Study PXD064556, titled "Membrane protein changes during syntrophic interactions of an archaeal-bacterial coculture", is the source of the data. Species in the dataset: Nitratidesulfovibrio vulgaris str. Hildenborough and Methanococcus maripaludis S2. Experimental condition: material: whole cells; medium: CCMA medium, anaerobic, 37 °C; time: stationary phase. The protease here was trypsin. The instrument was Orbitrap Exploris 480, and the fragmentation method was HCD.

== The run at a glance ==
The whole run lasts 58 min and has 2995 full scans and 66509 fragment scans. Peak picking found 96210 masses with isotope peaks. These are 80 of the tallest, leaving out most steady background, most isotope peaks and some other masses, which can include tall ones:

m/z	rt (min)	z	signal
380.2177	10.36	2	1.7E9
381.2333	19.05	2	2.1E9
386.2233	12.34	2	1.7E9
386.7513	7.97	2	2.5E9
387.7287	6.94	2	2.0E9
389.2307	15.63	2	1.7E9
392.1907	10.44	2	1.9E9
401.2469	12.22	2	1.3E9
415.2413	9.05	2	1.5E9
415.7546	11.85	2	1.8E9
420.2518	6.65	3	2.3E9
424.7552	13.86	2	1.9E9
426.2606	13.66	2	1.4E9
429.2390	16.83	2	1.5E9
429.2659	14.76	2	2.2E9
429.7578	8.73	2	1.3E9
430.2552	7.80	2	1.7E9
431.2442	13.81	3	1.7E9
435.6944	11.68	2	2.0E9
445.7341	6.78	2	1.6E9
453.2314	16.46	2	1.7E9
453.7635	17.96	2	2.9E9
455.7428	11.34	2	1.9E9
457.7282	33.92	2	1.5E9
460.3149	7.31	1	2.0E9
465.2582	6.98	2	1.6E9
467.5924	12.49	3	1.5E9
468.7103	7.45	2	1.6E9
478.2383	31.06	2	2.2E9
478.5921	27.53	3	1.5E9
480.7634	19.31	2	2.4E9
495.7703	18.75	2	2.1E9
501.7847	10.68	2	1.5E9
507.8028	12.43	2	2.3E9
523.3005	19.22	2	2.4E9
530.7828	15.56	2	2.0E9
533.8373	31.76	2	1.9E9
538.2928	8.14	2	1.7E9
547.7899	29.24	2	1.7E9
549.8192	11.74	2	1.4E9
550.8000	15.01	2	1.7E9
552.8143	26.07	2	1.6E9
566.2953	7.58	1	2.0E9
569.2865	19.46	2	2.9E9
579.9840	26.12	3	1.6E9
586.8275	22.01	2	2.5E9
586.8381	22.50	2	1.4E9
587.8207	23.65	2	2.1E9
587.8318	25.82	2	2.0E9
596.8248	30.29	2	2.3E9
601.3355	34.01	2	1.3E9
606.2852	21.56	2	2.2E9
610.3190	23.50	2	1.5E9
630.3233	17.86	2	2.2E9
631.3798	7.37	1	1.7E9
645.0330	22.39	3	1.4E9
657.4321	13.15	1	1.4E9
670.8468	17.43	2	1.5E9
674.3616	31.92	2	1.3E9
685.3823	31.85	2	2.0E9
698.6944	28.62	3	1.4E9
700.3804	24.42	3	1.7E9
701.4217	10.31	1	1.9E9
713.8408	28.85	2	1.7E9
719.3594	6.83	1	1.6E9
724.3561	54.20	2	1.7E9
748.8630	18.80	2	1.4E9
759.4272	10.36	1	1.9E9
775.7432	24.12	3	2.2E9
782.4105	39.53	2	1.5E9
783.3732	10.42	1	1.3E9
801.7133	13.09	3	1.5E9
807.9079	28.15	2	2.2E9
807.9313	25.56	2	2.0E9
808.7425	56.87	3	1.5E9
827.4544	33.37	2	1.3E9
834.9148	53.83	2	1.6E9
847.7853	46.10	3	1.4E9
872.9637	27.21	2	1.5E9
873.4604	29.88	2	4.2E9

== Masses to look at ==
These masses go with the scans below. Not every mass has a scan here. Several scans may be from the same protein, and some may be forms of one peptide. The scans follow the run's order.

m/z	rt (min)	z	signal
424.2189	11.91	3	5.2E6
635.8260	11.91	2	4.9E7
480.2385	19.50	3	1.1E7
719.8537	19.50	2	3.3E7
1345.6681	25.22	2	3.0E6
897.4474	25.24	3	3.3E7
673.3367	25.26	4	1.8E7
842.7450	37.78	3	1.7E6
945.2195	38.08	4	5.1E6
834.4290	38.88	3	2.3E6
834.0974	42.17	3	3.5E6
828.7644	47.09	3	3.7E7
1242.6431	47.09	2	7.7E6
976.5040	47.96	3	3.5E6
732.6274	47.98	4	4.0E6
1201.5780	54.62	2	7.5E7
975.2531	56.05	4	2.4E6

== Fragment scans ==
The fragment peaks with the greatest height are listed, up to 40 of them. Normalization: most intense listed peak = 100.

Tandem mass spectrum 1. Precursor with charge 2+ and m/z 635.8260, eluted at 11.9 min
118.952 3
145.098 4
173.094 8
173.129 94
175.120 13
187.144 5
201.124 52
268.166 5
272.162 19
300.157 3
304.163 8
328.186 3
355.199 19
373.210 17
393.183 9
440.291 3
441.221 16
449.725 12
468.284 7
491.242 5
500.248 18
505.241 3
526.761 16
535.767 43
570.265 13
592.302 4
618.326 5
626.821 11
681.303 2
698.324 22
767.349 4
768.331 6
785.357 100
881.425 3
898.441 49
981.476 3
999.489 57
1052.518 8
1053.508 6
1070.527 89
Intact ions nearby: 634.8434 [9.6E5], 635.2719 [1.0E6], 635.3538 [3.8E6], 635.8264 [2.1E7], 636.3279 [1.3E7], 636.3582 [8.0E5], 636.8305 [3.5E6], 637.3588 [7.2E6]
Ions assigned: 175.120 [y1 +R], 304.163 [y2 +E], 441.221 [y3 +H], 570.265 [y4 +E], 698.324 [y5 +Q], 785.357 [y6 +S], 393.183 [y6++], 898.441 [y7 +L], 449.725 [y7++], 999.489 [y8 +T], 500.248 [y8++], 1070.527 [y9 +A], 535.767 [y9++], 201.124 [b2 +SI], 272.162 [b3 +A], 373.210 [b4 +T], 681.303 [y5-NH3], 767.349 [y6-H2O], 768.331 [y6-NH3], 981.476 [y8-H2O], 491.242 [y8-H2O++], 1052.518 [y9-H2O], 1053.508 [y9-NH3], 526.761 [y9-H2O++], 355.199 [b4-H2O], 468.284 [b5-H2O], 173.129 [a2], 626.821 [parent-H2O++], 145.098 [AT-CO internal], 173.094 [AT internal]
Peptide: SIATLSQEHER
How sure: 99%

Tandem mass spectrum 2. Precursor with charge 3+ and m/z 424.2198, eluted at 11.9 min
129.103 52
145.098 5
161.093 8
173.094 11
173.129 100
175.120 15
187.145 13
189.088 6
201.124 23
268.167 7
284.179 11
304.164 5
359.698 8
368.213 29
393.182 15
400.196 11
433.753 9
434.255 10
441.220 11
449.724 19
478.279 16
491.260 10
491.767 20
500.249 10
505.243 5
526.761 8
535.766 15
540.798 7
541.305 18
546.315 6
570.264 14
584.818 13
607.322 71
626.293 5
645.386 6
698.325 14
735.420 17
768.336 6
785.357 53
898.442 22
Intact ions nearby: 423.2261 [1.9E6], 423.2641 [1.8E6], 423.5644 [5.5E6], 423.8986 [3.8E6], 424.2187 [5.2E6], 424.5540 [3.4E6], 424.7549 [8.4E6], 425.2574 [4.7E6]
Same neutral mass as scan 1, at another charge and at about the same time. Shared peaks include that scan's y4, y5, y6, y6++, y7, y7++, y8++ and y9++.
Ions assigned: 175.120 [y1 +R], 304.164 [y2 +E], 441.220 [y3 +H], 570.264 [y4 +E], 698.325 [y5 +Q], 785.357 [y6 +S], 393.182 [y6++], 898.442 [y7 +L], 449.724 [y7++], 500.249 [y8++ +T], 535.766 [y9++ +A], 201.124 [b2 +SI], 768.336 [y6-NH3], 526.761 [y9-H2O++], 173.129 [a2], 145.098 [AT-CO internal], 173.094 [AT internal]
Peptide: SIATLSQEHER
How sure: 99%

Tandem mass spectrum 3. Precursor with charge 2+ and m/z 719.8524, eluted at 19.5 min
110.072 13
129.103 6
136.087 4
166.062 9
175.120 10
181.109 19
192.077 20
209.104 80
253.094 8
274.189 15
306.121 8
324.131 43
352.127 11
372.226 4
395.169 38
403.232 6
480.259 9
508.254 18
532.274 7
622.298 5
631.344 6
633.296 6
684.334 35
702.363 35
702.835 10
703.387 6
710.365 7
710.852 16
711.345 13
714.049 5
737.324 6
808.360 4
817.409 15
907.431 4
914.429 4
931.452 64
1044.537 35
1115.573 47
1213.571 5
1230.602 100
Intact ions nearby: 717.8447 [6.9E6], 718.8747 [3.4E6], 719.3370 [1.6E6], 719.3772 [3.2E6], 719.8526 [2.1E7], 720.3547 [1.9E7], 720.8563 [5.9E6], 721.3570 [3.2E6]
Ions assigned: 175.120 [y1 +R], 274.189 [y2 +V], 403.232 [y3 +E], 532.274 [y4 +E], 631.344 [y5 +V], 817.409 [y7 +DA], 931.452 [y8 +N], 1044.537 [y9 +I], 1115.573 [y10 +A], 1230.602 [y11 +D], 684.334 [y12++ +H], 209.104 [b2 +AH], 324.131 [b3 +D], 395.169 [b4 +A], 508.254 [b5 +I], 622.298 [b6 +N], 737.324 [b7 +D], 808.360 [b8 +A], 907.431 [b9 +V], 914.429 [y8-NH3], 1213.571 [y11-NH3], 306.121 [b3-H2O], 181.109 [a2], 480.259 [a5], 710.852 [parent-H2O++], 711.345 [parent-NH3++], 253.094 [HD internal], 110.072 [immonium H]
Peptide: AHDAINDAVEEVR
How sure: 99%

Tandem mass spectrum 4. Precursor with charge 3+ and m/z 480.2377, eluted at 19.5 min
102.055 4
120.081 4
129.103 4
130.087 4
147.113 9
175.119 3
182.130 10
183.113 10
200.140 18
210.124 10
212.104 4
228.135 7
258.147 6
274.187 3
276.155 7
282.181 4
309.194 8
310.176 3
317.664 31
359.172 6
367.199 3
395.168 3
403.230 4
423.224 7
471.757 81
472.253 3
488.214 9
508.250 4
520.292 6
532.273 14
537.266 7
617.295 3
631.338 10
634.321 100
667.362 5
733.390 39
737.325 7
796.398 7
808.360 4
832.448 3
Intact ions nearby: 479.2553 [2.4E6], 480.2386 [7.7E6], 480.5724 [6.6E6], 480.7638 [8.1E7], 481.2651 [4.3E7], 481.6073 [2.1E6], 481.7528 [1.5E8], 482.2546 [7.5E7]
The same neutral mass as scan 3, at another charge and at about the same time. Recurring here: scan 3's b5, b7, b8, y1, y2, y3, y4 and y5.
Ions assigned: 175.119 [y1 +R], 274.187 [y2 +V], 403.230 [y3 +E], 532.273 [y4 +E], 631.338 [y5 +V], 395.168 [b4], 508.250 [b5 +I], 737.325 [b7 +ND], 808.360 [b8 +A], 102.055 [immonium E]
Peptide: AHDAINDAVEEVR
How sure: 90%
Another precursor seems to contribute: QVVPNFEK (2+), giving 147.113 [y1], 228.135 [b2], 276.155 [y2], 423.224 [y3], 537.266 [y4], 634.321 [y5], 733.390 [y6]

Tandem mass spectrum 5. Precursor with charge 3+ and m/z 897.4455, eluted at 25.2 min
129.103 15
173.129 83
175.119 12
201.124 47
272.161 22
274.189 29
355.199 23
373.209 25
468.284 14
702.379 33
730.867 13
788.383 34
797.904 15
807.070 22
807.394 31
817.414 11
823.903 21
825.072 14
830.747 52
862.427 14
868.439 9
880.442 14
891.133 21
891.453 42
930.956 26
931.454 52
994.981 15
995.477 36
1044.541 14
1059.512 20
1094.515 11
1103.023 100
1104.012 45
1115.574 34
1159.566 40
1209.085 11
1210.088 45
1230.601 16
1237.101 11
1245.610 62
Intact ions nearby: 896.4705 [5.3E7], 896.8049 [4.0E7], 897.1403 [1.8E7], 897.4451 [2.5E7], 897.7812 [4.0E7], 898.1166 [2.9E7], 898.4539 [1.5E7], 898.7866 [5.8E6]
Relative to scan 3, the neutral mass is about 1251.62 Da heavier. Recurring here: scan 3's y1, y2, y7, y8, y9, y10 and y11.
Ions assigned: 175.119 [y1 +R], 274.189 [y2 +V], 702.379 [y6], 817.414 [y7 +D], 931.454 [y8 +N], 1044.541 [y9 +I], 1115.574 [y10 +A], 1230.601 [y11 +D], 797.904 [y14++ +RAH], 862.427 [y15++ +E], 930.956 [y16++ +H], 995.477 [y17++ +E], 1059.512 [y18++ +Q], 1103.023 [y19++ +S], 1159.566 [y20++ +L], 1210.088 [y21++ +T], 1245.610 [y22++ +A], 868.439 [y23+++ +I], 201.124 [b2 +SI], 272.161 [b3 +A], 373.209 [b4 +T], 730.867 [b13++], 788.383 [b14++ +D], 823.903 [b15++ +A], 880.442 [b16++ +I], 994.981 [b18++ +ND], 1209.085 [b22++], 1094.515 [y19-NH3++], 1237.101 [y22-NH3++], 355.199 [b4-H2O], 468.284 [b5-H2O], 173.129 [a2]
Peptide: SIATLSQEHERAHDAINDAVEEVR
How sure: 99%

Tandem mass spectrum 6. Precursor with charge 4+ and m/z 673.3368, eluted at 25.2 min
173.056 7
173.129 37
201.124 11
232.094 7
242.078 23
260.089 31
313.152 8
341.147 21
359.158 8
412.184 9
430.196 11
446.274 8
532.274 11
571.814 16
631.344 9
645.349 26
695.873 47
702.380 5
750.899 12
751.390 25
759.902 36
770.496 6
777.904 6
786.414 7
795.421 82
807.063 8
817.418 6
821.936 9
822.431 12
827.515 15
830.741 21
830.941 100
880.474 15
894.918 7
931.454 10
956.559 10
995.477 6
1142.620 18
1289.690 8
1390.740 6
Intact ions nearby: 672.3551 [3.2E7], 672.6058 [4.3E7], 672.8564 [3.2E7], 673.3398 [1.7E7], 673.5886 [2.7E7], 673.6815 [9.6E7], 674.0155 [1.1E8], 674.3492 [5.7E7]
Same neutral mass as scan 5, at another charge and at about the same time. The peaks in common include scan 5's b2, y6, y8 and y17++.
Ions assigned: 532.274 [y4], 631.344 [y5 +V], 702.380 [y6 +A], 931.454 [y8 +ND], 995.477 [y17++], 807.063 [y21+++], 830.741 [y22+++ +A], 201.124 [b2 +SI], 173.129 [a2]
Peptide: SIATLSQEHERAHDAINDAVEEVR
How sure: 90%
Another precursor seems to contribute: DGSVAAQTFGEEGPVKTLGR (3+), giving 173.056 [b2], 260.089 [b3], 359.158 [b4], 430.196 [b5], 446.274 [y4], 770.496 [y7], 827.515 [y8], 956.559 [y9], 1142.620 [y11], 1289.690 [y12], 1390.740 [y13]

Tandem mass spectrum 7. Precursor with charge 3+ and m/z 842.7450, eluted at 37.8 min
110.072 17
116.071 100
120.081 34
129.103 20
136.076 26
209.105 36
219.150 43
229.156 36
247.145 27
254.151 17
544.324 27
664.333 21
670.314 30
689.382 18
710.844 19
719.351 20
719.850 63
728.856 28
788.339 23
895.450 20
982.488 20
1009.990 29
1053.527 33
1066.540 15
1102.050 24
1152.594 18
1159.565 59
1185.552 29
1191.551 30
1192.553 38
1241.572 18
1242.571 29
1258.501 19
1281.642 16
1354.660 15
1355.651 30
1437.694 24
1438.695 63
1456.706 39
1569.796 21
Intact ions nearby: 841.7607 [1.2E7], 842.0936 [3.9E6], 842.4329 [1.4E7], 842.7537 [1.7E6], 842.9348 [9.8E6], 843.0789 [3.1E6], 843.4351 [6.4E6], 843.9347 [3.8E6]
Ions assigned: 895.450 [y17++], 1009.990 [y19++ +ND], 1066.540 [y20++ +I], 1102.050 [y21++ +A], 1159.565 [y22++ +D], 209.105 [b2 +AH], 710.844 [b13++], 110.072 [immonium H]
Peptide: AHDAINDAVEEVRGIANATESGMR
How sure: 90%

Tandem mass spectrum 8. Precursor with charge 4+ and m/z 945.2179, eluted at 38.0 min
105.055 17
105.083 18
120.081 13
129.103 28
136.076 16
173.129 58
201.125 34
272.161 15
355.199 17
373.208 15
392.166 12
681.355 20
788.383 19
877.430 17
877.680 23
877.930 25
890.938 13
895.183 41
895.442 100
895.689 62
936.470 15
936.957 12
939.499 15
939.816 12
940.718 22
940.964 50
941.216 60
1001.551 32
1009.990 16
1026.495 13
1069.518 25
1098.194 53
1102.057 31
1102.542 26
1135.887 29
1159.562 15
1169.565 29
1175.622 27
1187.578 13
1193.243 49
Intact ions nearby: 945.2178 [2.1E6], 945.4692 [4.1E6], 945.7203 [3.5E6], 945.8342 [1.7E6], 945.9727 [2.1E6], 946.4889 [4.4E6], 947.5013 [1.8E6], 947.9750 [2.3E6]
Relative to scan 6, this peptide measures about 1087.52 Da heavier. Recurring here: scan 6's b2. Shifted by that mass, divided by the ion's charge: that scan's y21+++ to 1169.565 (y32+++ here), y22+++ to 1193.243 (y33+++ here).
Ions assigned: 681.355 [y13++], 895.442 [y17++], 1009.990 [y19++ +ND], 1102.057 [y21++ +AI], 1159.562 [y22++ +D], 1026.495 [y28+++], 1098.194 [y30+++ +SQ], 1135.887 [y31+++ +L], 1169.565 [y32+++ +T], 877.430 [y32++++], 1193.243 [y33+++ +A], 895.183 [y33++++], 201.125 [b2 +SI], 272.161 [b3 +A], 373.208 [b4 +T], 788.383 [b14++], 355.199 [b4-H2O], 173.129 [a2], 940.718 [parent-H2O++++], 940.964 [parent-NH3++++], 877.680 [y32++++ M+1], 877.930 [y32++++ M+2], 941.216 [parent-NH3++++ M+1]
Peptide: SIATLSQEHERAHDAINDAVEEVRGIANATESGMR
How sure: 90%

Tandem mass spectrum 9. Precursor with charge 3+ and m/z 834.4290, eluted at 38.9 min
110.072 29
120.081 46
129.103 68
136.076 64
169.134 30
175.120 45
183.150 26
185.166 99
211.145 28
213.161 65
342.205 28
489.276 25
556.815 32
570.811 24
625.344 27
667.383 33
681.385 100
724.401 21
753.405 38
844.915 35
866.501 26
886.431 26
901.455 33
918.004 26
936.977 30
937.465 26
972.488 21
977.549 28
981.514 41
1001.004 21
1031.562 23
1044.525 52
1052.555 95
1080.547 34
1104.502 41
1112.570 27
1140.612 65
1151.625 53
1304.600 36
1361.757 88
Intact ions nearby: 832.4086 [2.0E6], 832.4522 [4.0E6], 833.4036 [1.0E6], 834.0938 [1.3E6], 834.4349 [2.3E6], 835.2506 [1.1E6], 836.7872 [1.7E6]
Ions assigned: 175.120 [y1 +R], 886.431 [y7], 1104.502 [y9 +SM], 844.915 [y15++], 901.455 [y16++ +L], 936.977 [y17++ +A], 972.488 [y18++ +A], 1001.004 [y19++ +G], 1044.525 [y20++ +S], 213.161 [b2 +LV], 342.205 [b3 +E], 185.166 [a2], 110.072 [immonium H]
Peptide: LVEASGAALGDIVSISMHM[Oxidation]GEQIR via the M+1 peak
How sure: 70%
Close rivals: LVEASGAALGDIVSISMH[Oxidation]MGEQIR via the M+1 peak, 20%

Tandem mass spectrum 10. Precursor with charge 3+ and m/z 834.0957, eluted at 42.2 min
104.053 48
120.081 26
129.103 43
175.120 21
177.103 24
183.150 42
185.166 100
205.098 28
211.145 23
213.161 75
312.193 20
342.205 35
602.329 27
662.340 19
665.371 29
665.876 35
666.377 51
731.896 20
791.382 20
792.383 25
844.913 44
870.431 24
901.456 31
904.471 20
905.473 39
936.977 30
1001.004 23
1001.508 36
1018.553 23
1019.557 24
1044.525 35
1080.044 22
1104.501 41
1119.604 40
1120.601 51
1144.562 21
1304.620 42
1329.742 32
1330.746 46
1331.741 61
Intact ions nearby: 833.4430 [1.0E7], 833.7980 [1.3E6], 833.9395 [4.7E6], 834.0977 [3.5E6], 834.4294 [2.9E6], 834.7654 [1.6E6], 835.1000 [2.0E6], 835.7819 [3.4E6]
Ions assigned: 175.120 [y1 +R], 602.329 [y5], 870.431 [y7 +HM], 1104.501 [y9 +SM[Oxidation]], 1304.620 [y11 +SI], 844.913 [y15++], 901.456 [y16++ +L], 936.977 [y17++ +A], 1001.004 [y19++ +GA], 1044.525 [y20++ +S], 1080.044 [y21++ +A], 1144.562 [y22++ +E], 213.161 [b2 +LV], 342.205 [b3 +E], 185.166 [a2], 104.053 [immonium M], 1001.508 [y19++ M+1]
Peptide: LVEASGAALGDIVSISM[Oxidation]HMGEQIR
How sure: 95%

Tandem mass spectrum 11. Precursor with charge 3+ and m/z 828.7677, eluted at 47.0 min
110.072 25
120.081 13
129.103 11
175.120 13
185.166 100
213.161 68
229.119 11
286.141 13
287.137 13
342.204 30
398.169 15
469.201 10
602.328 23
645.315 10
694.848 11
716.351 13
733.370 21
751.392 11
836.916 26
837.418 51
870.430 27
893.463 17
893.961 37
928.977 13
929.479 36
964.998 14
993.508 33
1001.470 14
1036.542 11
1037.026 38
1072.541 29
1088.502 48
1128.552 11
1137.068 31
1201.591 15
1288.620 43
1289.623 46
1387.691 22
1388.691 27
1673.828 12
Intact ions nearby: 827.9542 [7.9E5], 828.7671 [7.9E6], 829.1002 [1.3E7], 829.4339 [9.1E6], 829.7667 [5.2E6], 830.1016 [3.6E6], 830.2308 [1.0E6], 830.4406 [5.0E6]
Compared with scan 10, the neutral mass is about 15.98 Da lighter. Shared peaks include scan 10's b2, b3, y1, y5 and y7. Shifted by that mass, divided by the ion's charge: that scan's y9 to 1088.502, y11 to 1288.620, y15++ to 836.916, y16++ to 893.463, y17++ to 928.977.
Ions assigned: 175.120 [y1 +R], 602.328 [y5], 733.370 [y6 +M], 870.430 [y7 +H], 1001.470 [y8 +M], 1088.502 [y9 +S], 1201.591 [y10 +I], 1288.620 [y11 +S], 1387.691 [y12 +V], 836.916 [y15++ +GDI], 893.463 [y16++ +L], 928.977 [y17++ +A], 213.161 [b2 +LV], 342.204 [b3 +E], 716.351 [y6-NH3], 185.166 [a2], 229.119 [VE internal], 286.141 [LGD internal], 287.137 [ASGA internal], 110.072 [immonium H], 837.418 [y15++ M+1], 1289.623 [y11 M+1], 1388.691 [y12 M+1]
Peptide: LVEASGAALGDIVSISMHMGEQIR
How sure: 99%

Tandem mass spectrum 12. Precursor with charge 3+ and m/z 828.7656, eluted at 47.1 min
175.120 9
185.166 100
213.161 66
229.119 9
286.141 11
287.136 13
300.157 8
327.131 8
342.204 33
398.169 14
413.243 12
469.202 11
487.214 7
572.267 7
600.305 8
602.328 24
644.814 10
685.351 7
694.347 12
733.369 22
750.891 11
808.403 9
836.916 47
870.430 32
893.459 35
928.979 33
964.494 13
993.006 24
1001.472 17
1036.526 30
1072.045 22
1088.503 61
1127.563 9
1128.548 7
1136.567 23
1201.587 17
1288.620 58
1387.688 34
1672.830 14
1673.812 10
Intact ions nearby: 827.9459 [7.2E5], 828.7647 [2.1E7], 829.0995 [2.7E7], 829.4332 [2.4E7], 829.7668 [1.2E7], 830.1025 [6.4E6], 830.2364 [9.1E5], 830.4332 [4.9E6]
Same precursor as scan 11 and at about the same time. The peaks in common include that scan's y8, y9, y10, y11, y12, y15++, y16++ and y17++.
Ions assigned: 175.120 [y1 +R], 602.328 [y5], 733.369 [y6 +M], 870.430 [y7 +H], 1001.472 [y8 +M], 1088.503 [y9 +S], 1201.587 [y10 +I], 1288.620 [y11 +S], 644.814 [y11++], 1387.688 [y12 +V], 694.347 [y12++], 750.891 [y13++ +I], 808.403 [y14++ +D], 1672.830 [y15 +G], 836.916 [y15++], 893.459 [y16++ +L], 928.979 [y17++ +A], 964.494 [y18++ +A], 993.006 [y19++ +G], 1036.526 [y20++ +S], 1072.045 [y21++ +A], 1136.567 [y22++ +E], 213.161 [b2 +LV], 342.204 [b3 +E], 413.243 [b4 +A], 1127.563 [y22-H2O++], 185.166 [a2], 229.119 [VE internal], 286.141 [LGD internal], 287.136 [ASGA internal], 300.157 [VEA internal]
Peptide: LVEASGAALGDIVSISMHMGEQIR
How sure: 99%

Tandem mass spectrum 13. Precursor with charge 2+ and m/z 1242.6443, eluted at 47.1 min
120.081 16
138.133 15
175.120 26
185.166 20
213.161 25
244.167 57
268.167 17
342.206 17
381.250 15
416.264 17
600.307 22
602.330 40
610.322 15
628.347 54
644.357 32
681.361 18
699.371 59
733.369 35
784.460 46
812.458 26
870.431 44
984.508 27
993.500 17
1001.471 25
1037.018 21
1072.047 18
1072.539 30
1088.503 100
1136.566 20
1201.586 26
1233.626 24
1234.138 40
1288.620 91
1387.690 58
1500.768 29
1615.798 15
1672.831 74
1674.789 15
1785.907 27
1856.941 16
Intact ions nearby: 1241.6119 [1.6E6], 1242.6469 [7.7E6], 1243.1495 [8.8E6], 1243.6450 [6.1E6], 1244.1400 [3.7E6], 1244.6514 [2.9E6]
Same neutral mass as scan 12, in a different charge state and at about the same time. Shared peaks include scan 12's y8, y9, y10, y11, y12, y15, y21++ and y22++.
Ions assigned: 175.120 [y1 +R], 416.264 [y3 +QI], 602.330 [y5 +GE], 733.369 [y6 +M], 870.431 [y7 +H], 1001.471 [y8 +M], 1088.503 [y9 +S], 1201.586 [y10 +I], 1288.620 [y11 +S], 1387.690 [y12 +V], 1500.768 [y13 +I], 1615.798 [y14 +D], 1672.831 [y15 +G], 1785.907 [y16 +L], 1856.941 [y17 +A], 1072.047 [y21++], 1136.566 [y22++ +E], 213.161 [b2 +LV], 342.206 [b3 +E], 699.371 [b8], 812.458 [b9 +L], 984.508 [b11 +GD], 610.322 [b7-H2O], 681.361 [b8-H2O], 185.166 [a2], 784.460 [a9], 1233.626 [parent-H2O++], 1072.539 [y21++ M+1], 1234.138 [parent-H2O++ M+1]
Peptide: LVEASGAALGDIVSISMHMGEQIR
How sure: 99%

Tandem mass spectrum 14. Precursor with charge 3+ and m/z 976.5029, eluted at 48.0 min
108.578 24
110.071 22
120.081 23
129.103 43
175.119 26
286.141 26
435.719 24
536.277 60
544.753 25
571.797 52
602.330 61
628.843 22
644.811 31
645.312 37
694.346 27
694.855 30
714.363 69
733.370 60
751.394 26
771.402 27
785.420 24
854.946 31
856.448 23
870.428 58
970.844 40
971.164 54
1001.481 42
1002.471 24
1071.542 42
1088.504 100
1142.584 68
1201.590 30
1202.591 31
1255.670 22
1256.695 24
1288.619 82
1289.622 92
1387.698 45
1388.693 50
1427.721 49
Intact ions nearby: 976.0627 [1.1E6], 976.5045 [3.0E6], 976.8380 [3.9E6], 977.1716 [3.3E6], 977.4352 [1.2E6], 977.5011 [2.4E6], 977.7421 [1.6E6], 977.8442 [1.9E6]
Compared with scan 11, the neutral mass is about 443.21 Da heavier. Shared peaks include scan 11's y5, y6, y7, y8, y9, y10, y11 and y12. Shifted by that mass: that scan's b3 to 785.420 (b7 here).
Ions assigned: 175.119 [y1 +R], 602.330 [y5], 733.370 [y6 +M], 870.428 [y7 +H], 435.719 [y7++], 1001.481 [y8 +M], 1088.504 [y9 +S], 544.753 [y9++], 1201.590 [y10 +I], 1288.619 [y11 +S], 644.811 [y11++], 1387.698 [y12 +V], 694.346 [y12++], 785.420 [b7], 856.448 [b8 +A], 1071.542 [b11 +SGA], 536.277 [b11++], 1142.584 [b12 +A], 571.797 [b12++], 1255.670 [b13 +L], 1427.721 [b15 +GD], 714.363 [b15++], 854.946 [b18-H2O++], 286.141 [LGD internal], 110.071 [immonium H], 645.312 [y11++ M+1], 1202.591 [y10 M+1], 1289.622 [y11 M+1], 1388.693 [y12 M+1]
Peptide: EGTRLVEASGAALGDIVSISMHMGEQIR
How sure: 99%

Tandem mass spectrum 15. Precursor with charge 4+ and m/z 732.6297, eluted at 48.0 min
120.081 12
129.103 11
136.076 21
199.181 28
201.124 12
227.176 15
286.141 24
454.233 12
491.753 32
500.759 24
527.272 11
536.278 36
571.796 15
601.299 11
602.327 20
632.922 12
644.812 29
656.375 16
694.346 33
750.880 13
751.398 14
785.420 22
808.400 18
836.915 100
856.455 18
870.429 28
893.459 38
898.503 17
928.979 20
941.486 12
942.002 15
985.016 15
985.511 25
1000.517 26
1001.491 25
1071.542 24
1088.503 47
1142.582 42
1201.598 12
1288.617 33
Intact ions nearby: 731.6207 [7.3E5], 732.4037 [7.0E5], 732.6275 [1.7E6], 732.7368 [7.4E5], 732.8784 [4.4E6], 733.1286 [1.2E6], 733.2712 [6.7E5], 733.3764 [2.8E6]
Same neutral mass as scan 14, at another charge and at about the same time. Recurring here: that scan's b12++, y5, y7, y9, y10, y11, y11++ and y12++.
Ions assigned: 602.327 [y5], 870.429 [y7 +HM], 1088.503 [y9 +SM], 1201.598 [y10 +I], 601.299 [y10++], 1288.617 [y11 +S], 644.812 [y11++], 694.346 [y12++ +V], 808.400 [y14++ +DI], 836.915 [y15++ +G], 893.459 [y16++ +L], 928.979 [y17++ +A], 656.375 [b6], 785.420 [b7 +E], 856.455 [b8 +A], 1000.517 [b10 +SG], 500.759 [b10++], 1071.542 [b11 +A], 536.278 [b11++], 1142.582 [b12 +A], 571.796 [b12++], 491.753 [b10-H2O++], 527.272 [b11-H2O++], 201.124 [SI internal], 286.141 [LGD internal]
Peptide: EGTRLVEASGAALGDIVSISMHMGEQIR
How sure: 99%

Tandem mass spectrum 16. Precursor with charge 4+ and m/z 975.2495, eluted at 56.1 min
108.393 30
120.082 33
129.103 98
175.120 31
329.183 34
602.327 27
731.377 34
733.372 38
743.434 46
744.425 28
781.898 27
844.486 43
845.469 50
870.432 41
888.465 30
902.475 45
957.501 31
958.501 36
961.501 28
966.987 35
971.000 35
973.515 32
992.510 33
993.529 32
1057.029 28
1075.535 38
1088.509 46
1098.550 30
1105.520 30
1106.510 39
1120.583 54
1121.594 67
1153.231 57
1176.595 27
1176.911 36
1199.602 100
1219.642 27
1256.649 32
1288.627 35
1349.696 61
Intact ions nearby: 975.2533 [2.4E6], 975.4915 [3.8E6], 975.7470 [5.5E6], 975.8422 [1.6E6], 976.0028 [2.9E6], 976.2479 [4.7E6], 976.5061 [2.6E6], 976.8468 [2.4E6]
Against scan 15, the neutral mass is about 970.48 Da heavier. Shared peaks include scan 15's y5, y7, y9 and y11. Shifted by that mass, divided by the ion's charge: scan 15's b12++ to 1057.029 (b21++ here).
Ions assigned: 175.120 [y1 +R], 602.327 [y5], 733.372 [y6 +M], 870.432 [y7 +H], 1088.509 [y9 +SM], 1288.627 [y11 +SI], 957.501 [b18++], 1057.029 [b21++ +GAA], 1199.602 [b24++ +LGD], 971.000 [parent-NH3++++]
Peptide: TEEAVDAVREGTRLVEASGAALGDIVSISMHMGEQIR
How sure: 60%

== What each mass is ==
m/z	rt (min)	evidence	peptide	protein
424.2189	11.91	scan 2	SIATLSQEHER	Methyl-accepting chemotaxis protein (Q72AV6)
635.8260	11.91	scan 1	SIATLSQEHER	Methyl-accepting chemotaxis protein (Q72AV6)
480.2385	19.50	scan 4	AHDAINDAVEEVR	Methyl-accepting chemotaxis protein (Q72AV6)
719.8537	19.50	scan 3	AHDAINDAVEEVR	Methyl-accepting chemotaxis protein (Q72AV6)
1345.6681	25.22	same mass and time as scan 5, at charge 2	SIATLSQEHERAHDAINDAVEEVR	Methyl-accepting chemotaxis protein (Q72AV6)
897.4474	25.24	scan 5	SIATLSQEHERAHDAINDAVEEVR	Methyl-accepting chemotaxis protein (Q72AV6)
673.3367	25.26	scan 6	SIATLSQEHERAHDAINDAVEEVR	Methyl-accepting chemotaxis protein (Q72AV6)
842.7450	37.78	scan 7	AHDAINDAVEEVRGIANATESGMR	Methyl-accepting chemotaxis protein (Q72AV6)
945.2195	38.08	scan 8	SIATLSQEHERAHDAINDAVEEVRGIANATESGMR	Methyl-accepting chemotaxis protein (Q72AV6)
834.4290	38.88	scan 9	LVEASGAALGDIVSISMHM[Oxidation]GEQIR via the M+1 peak (site uncertain)	Methyl-accepting chemotaxis protein (Q72AV6)
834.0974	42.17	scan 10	LVEASGAALGDIVSISM[Oxidation]HMGEQIR	Methyl-accepting chemotaxis protein (Q72AV6)
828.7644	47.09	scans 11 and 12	LVEASGAALGDIVSISMHMGEQIR	Methyl-accepting chemotaxis protein (Q72AV6)
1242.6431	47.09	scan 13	LVEASGAALGDIVSISMHMGEQIR	Methyl-accepting chemotaxis protein (Q72AV6)
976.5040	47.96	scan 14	EGTRLVEASGAALGDIVSISMHMGEQIR	Methyl-accepting chemotaxis protein (Q72AV6)
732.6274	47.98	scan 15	EGTRLVEASGAALGDIVSISMHMGEQIR	Methyl-accepting chemotaxis protein (Q72AV6)
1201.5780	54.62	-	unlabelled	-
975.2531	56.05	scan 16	TEEAVDAVREGTRLVEASGAALGDIVSISMHMGEQIR (uncertain)	Methyl-accepting chemotaxis protein (Q72AV6), if the peptide is right

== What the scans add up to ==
- Scans 1, 2, 3, 4, 5, 6, 7, 8, 9, 10, 11, 12, 13, 14 and 15: 7 peptides of Methyl-accepting chemotaxis protein (DVU_1884, Q72AV6, Nitratidesulfovibrio vulgaris). These scans cover residues 713-775 of its 800 residues. Scan 16 may belong here too.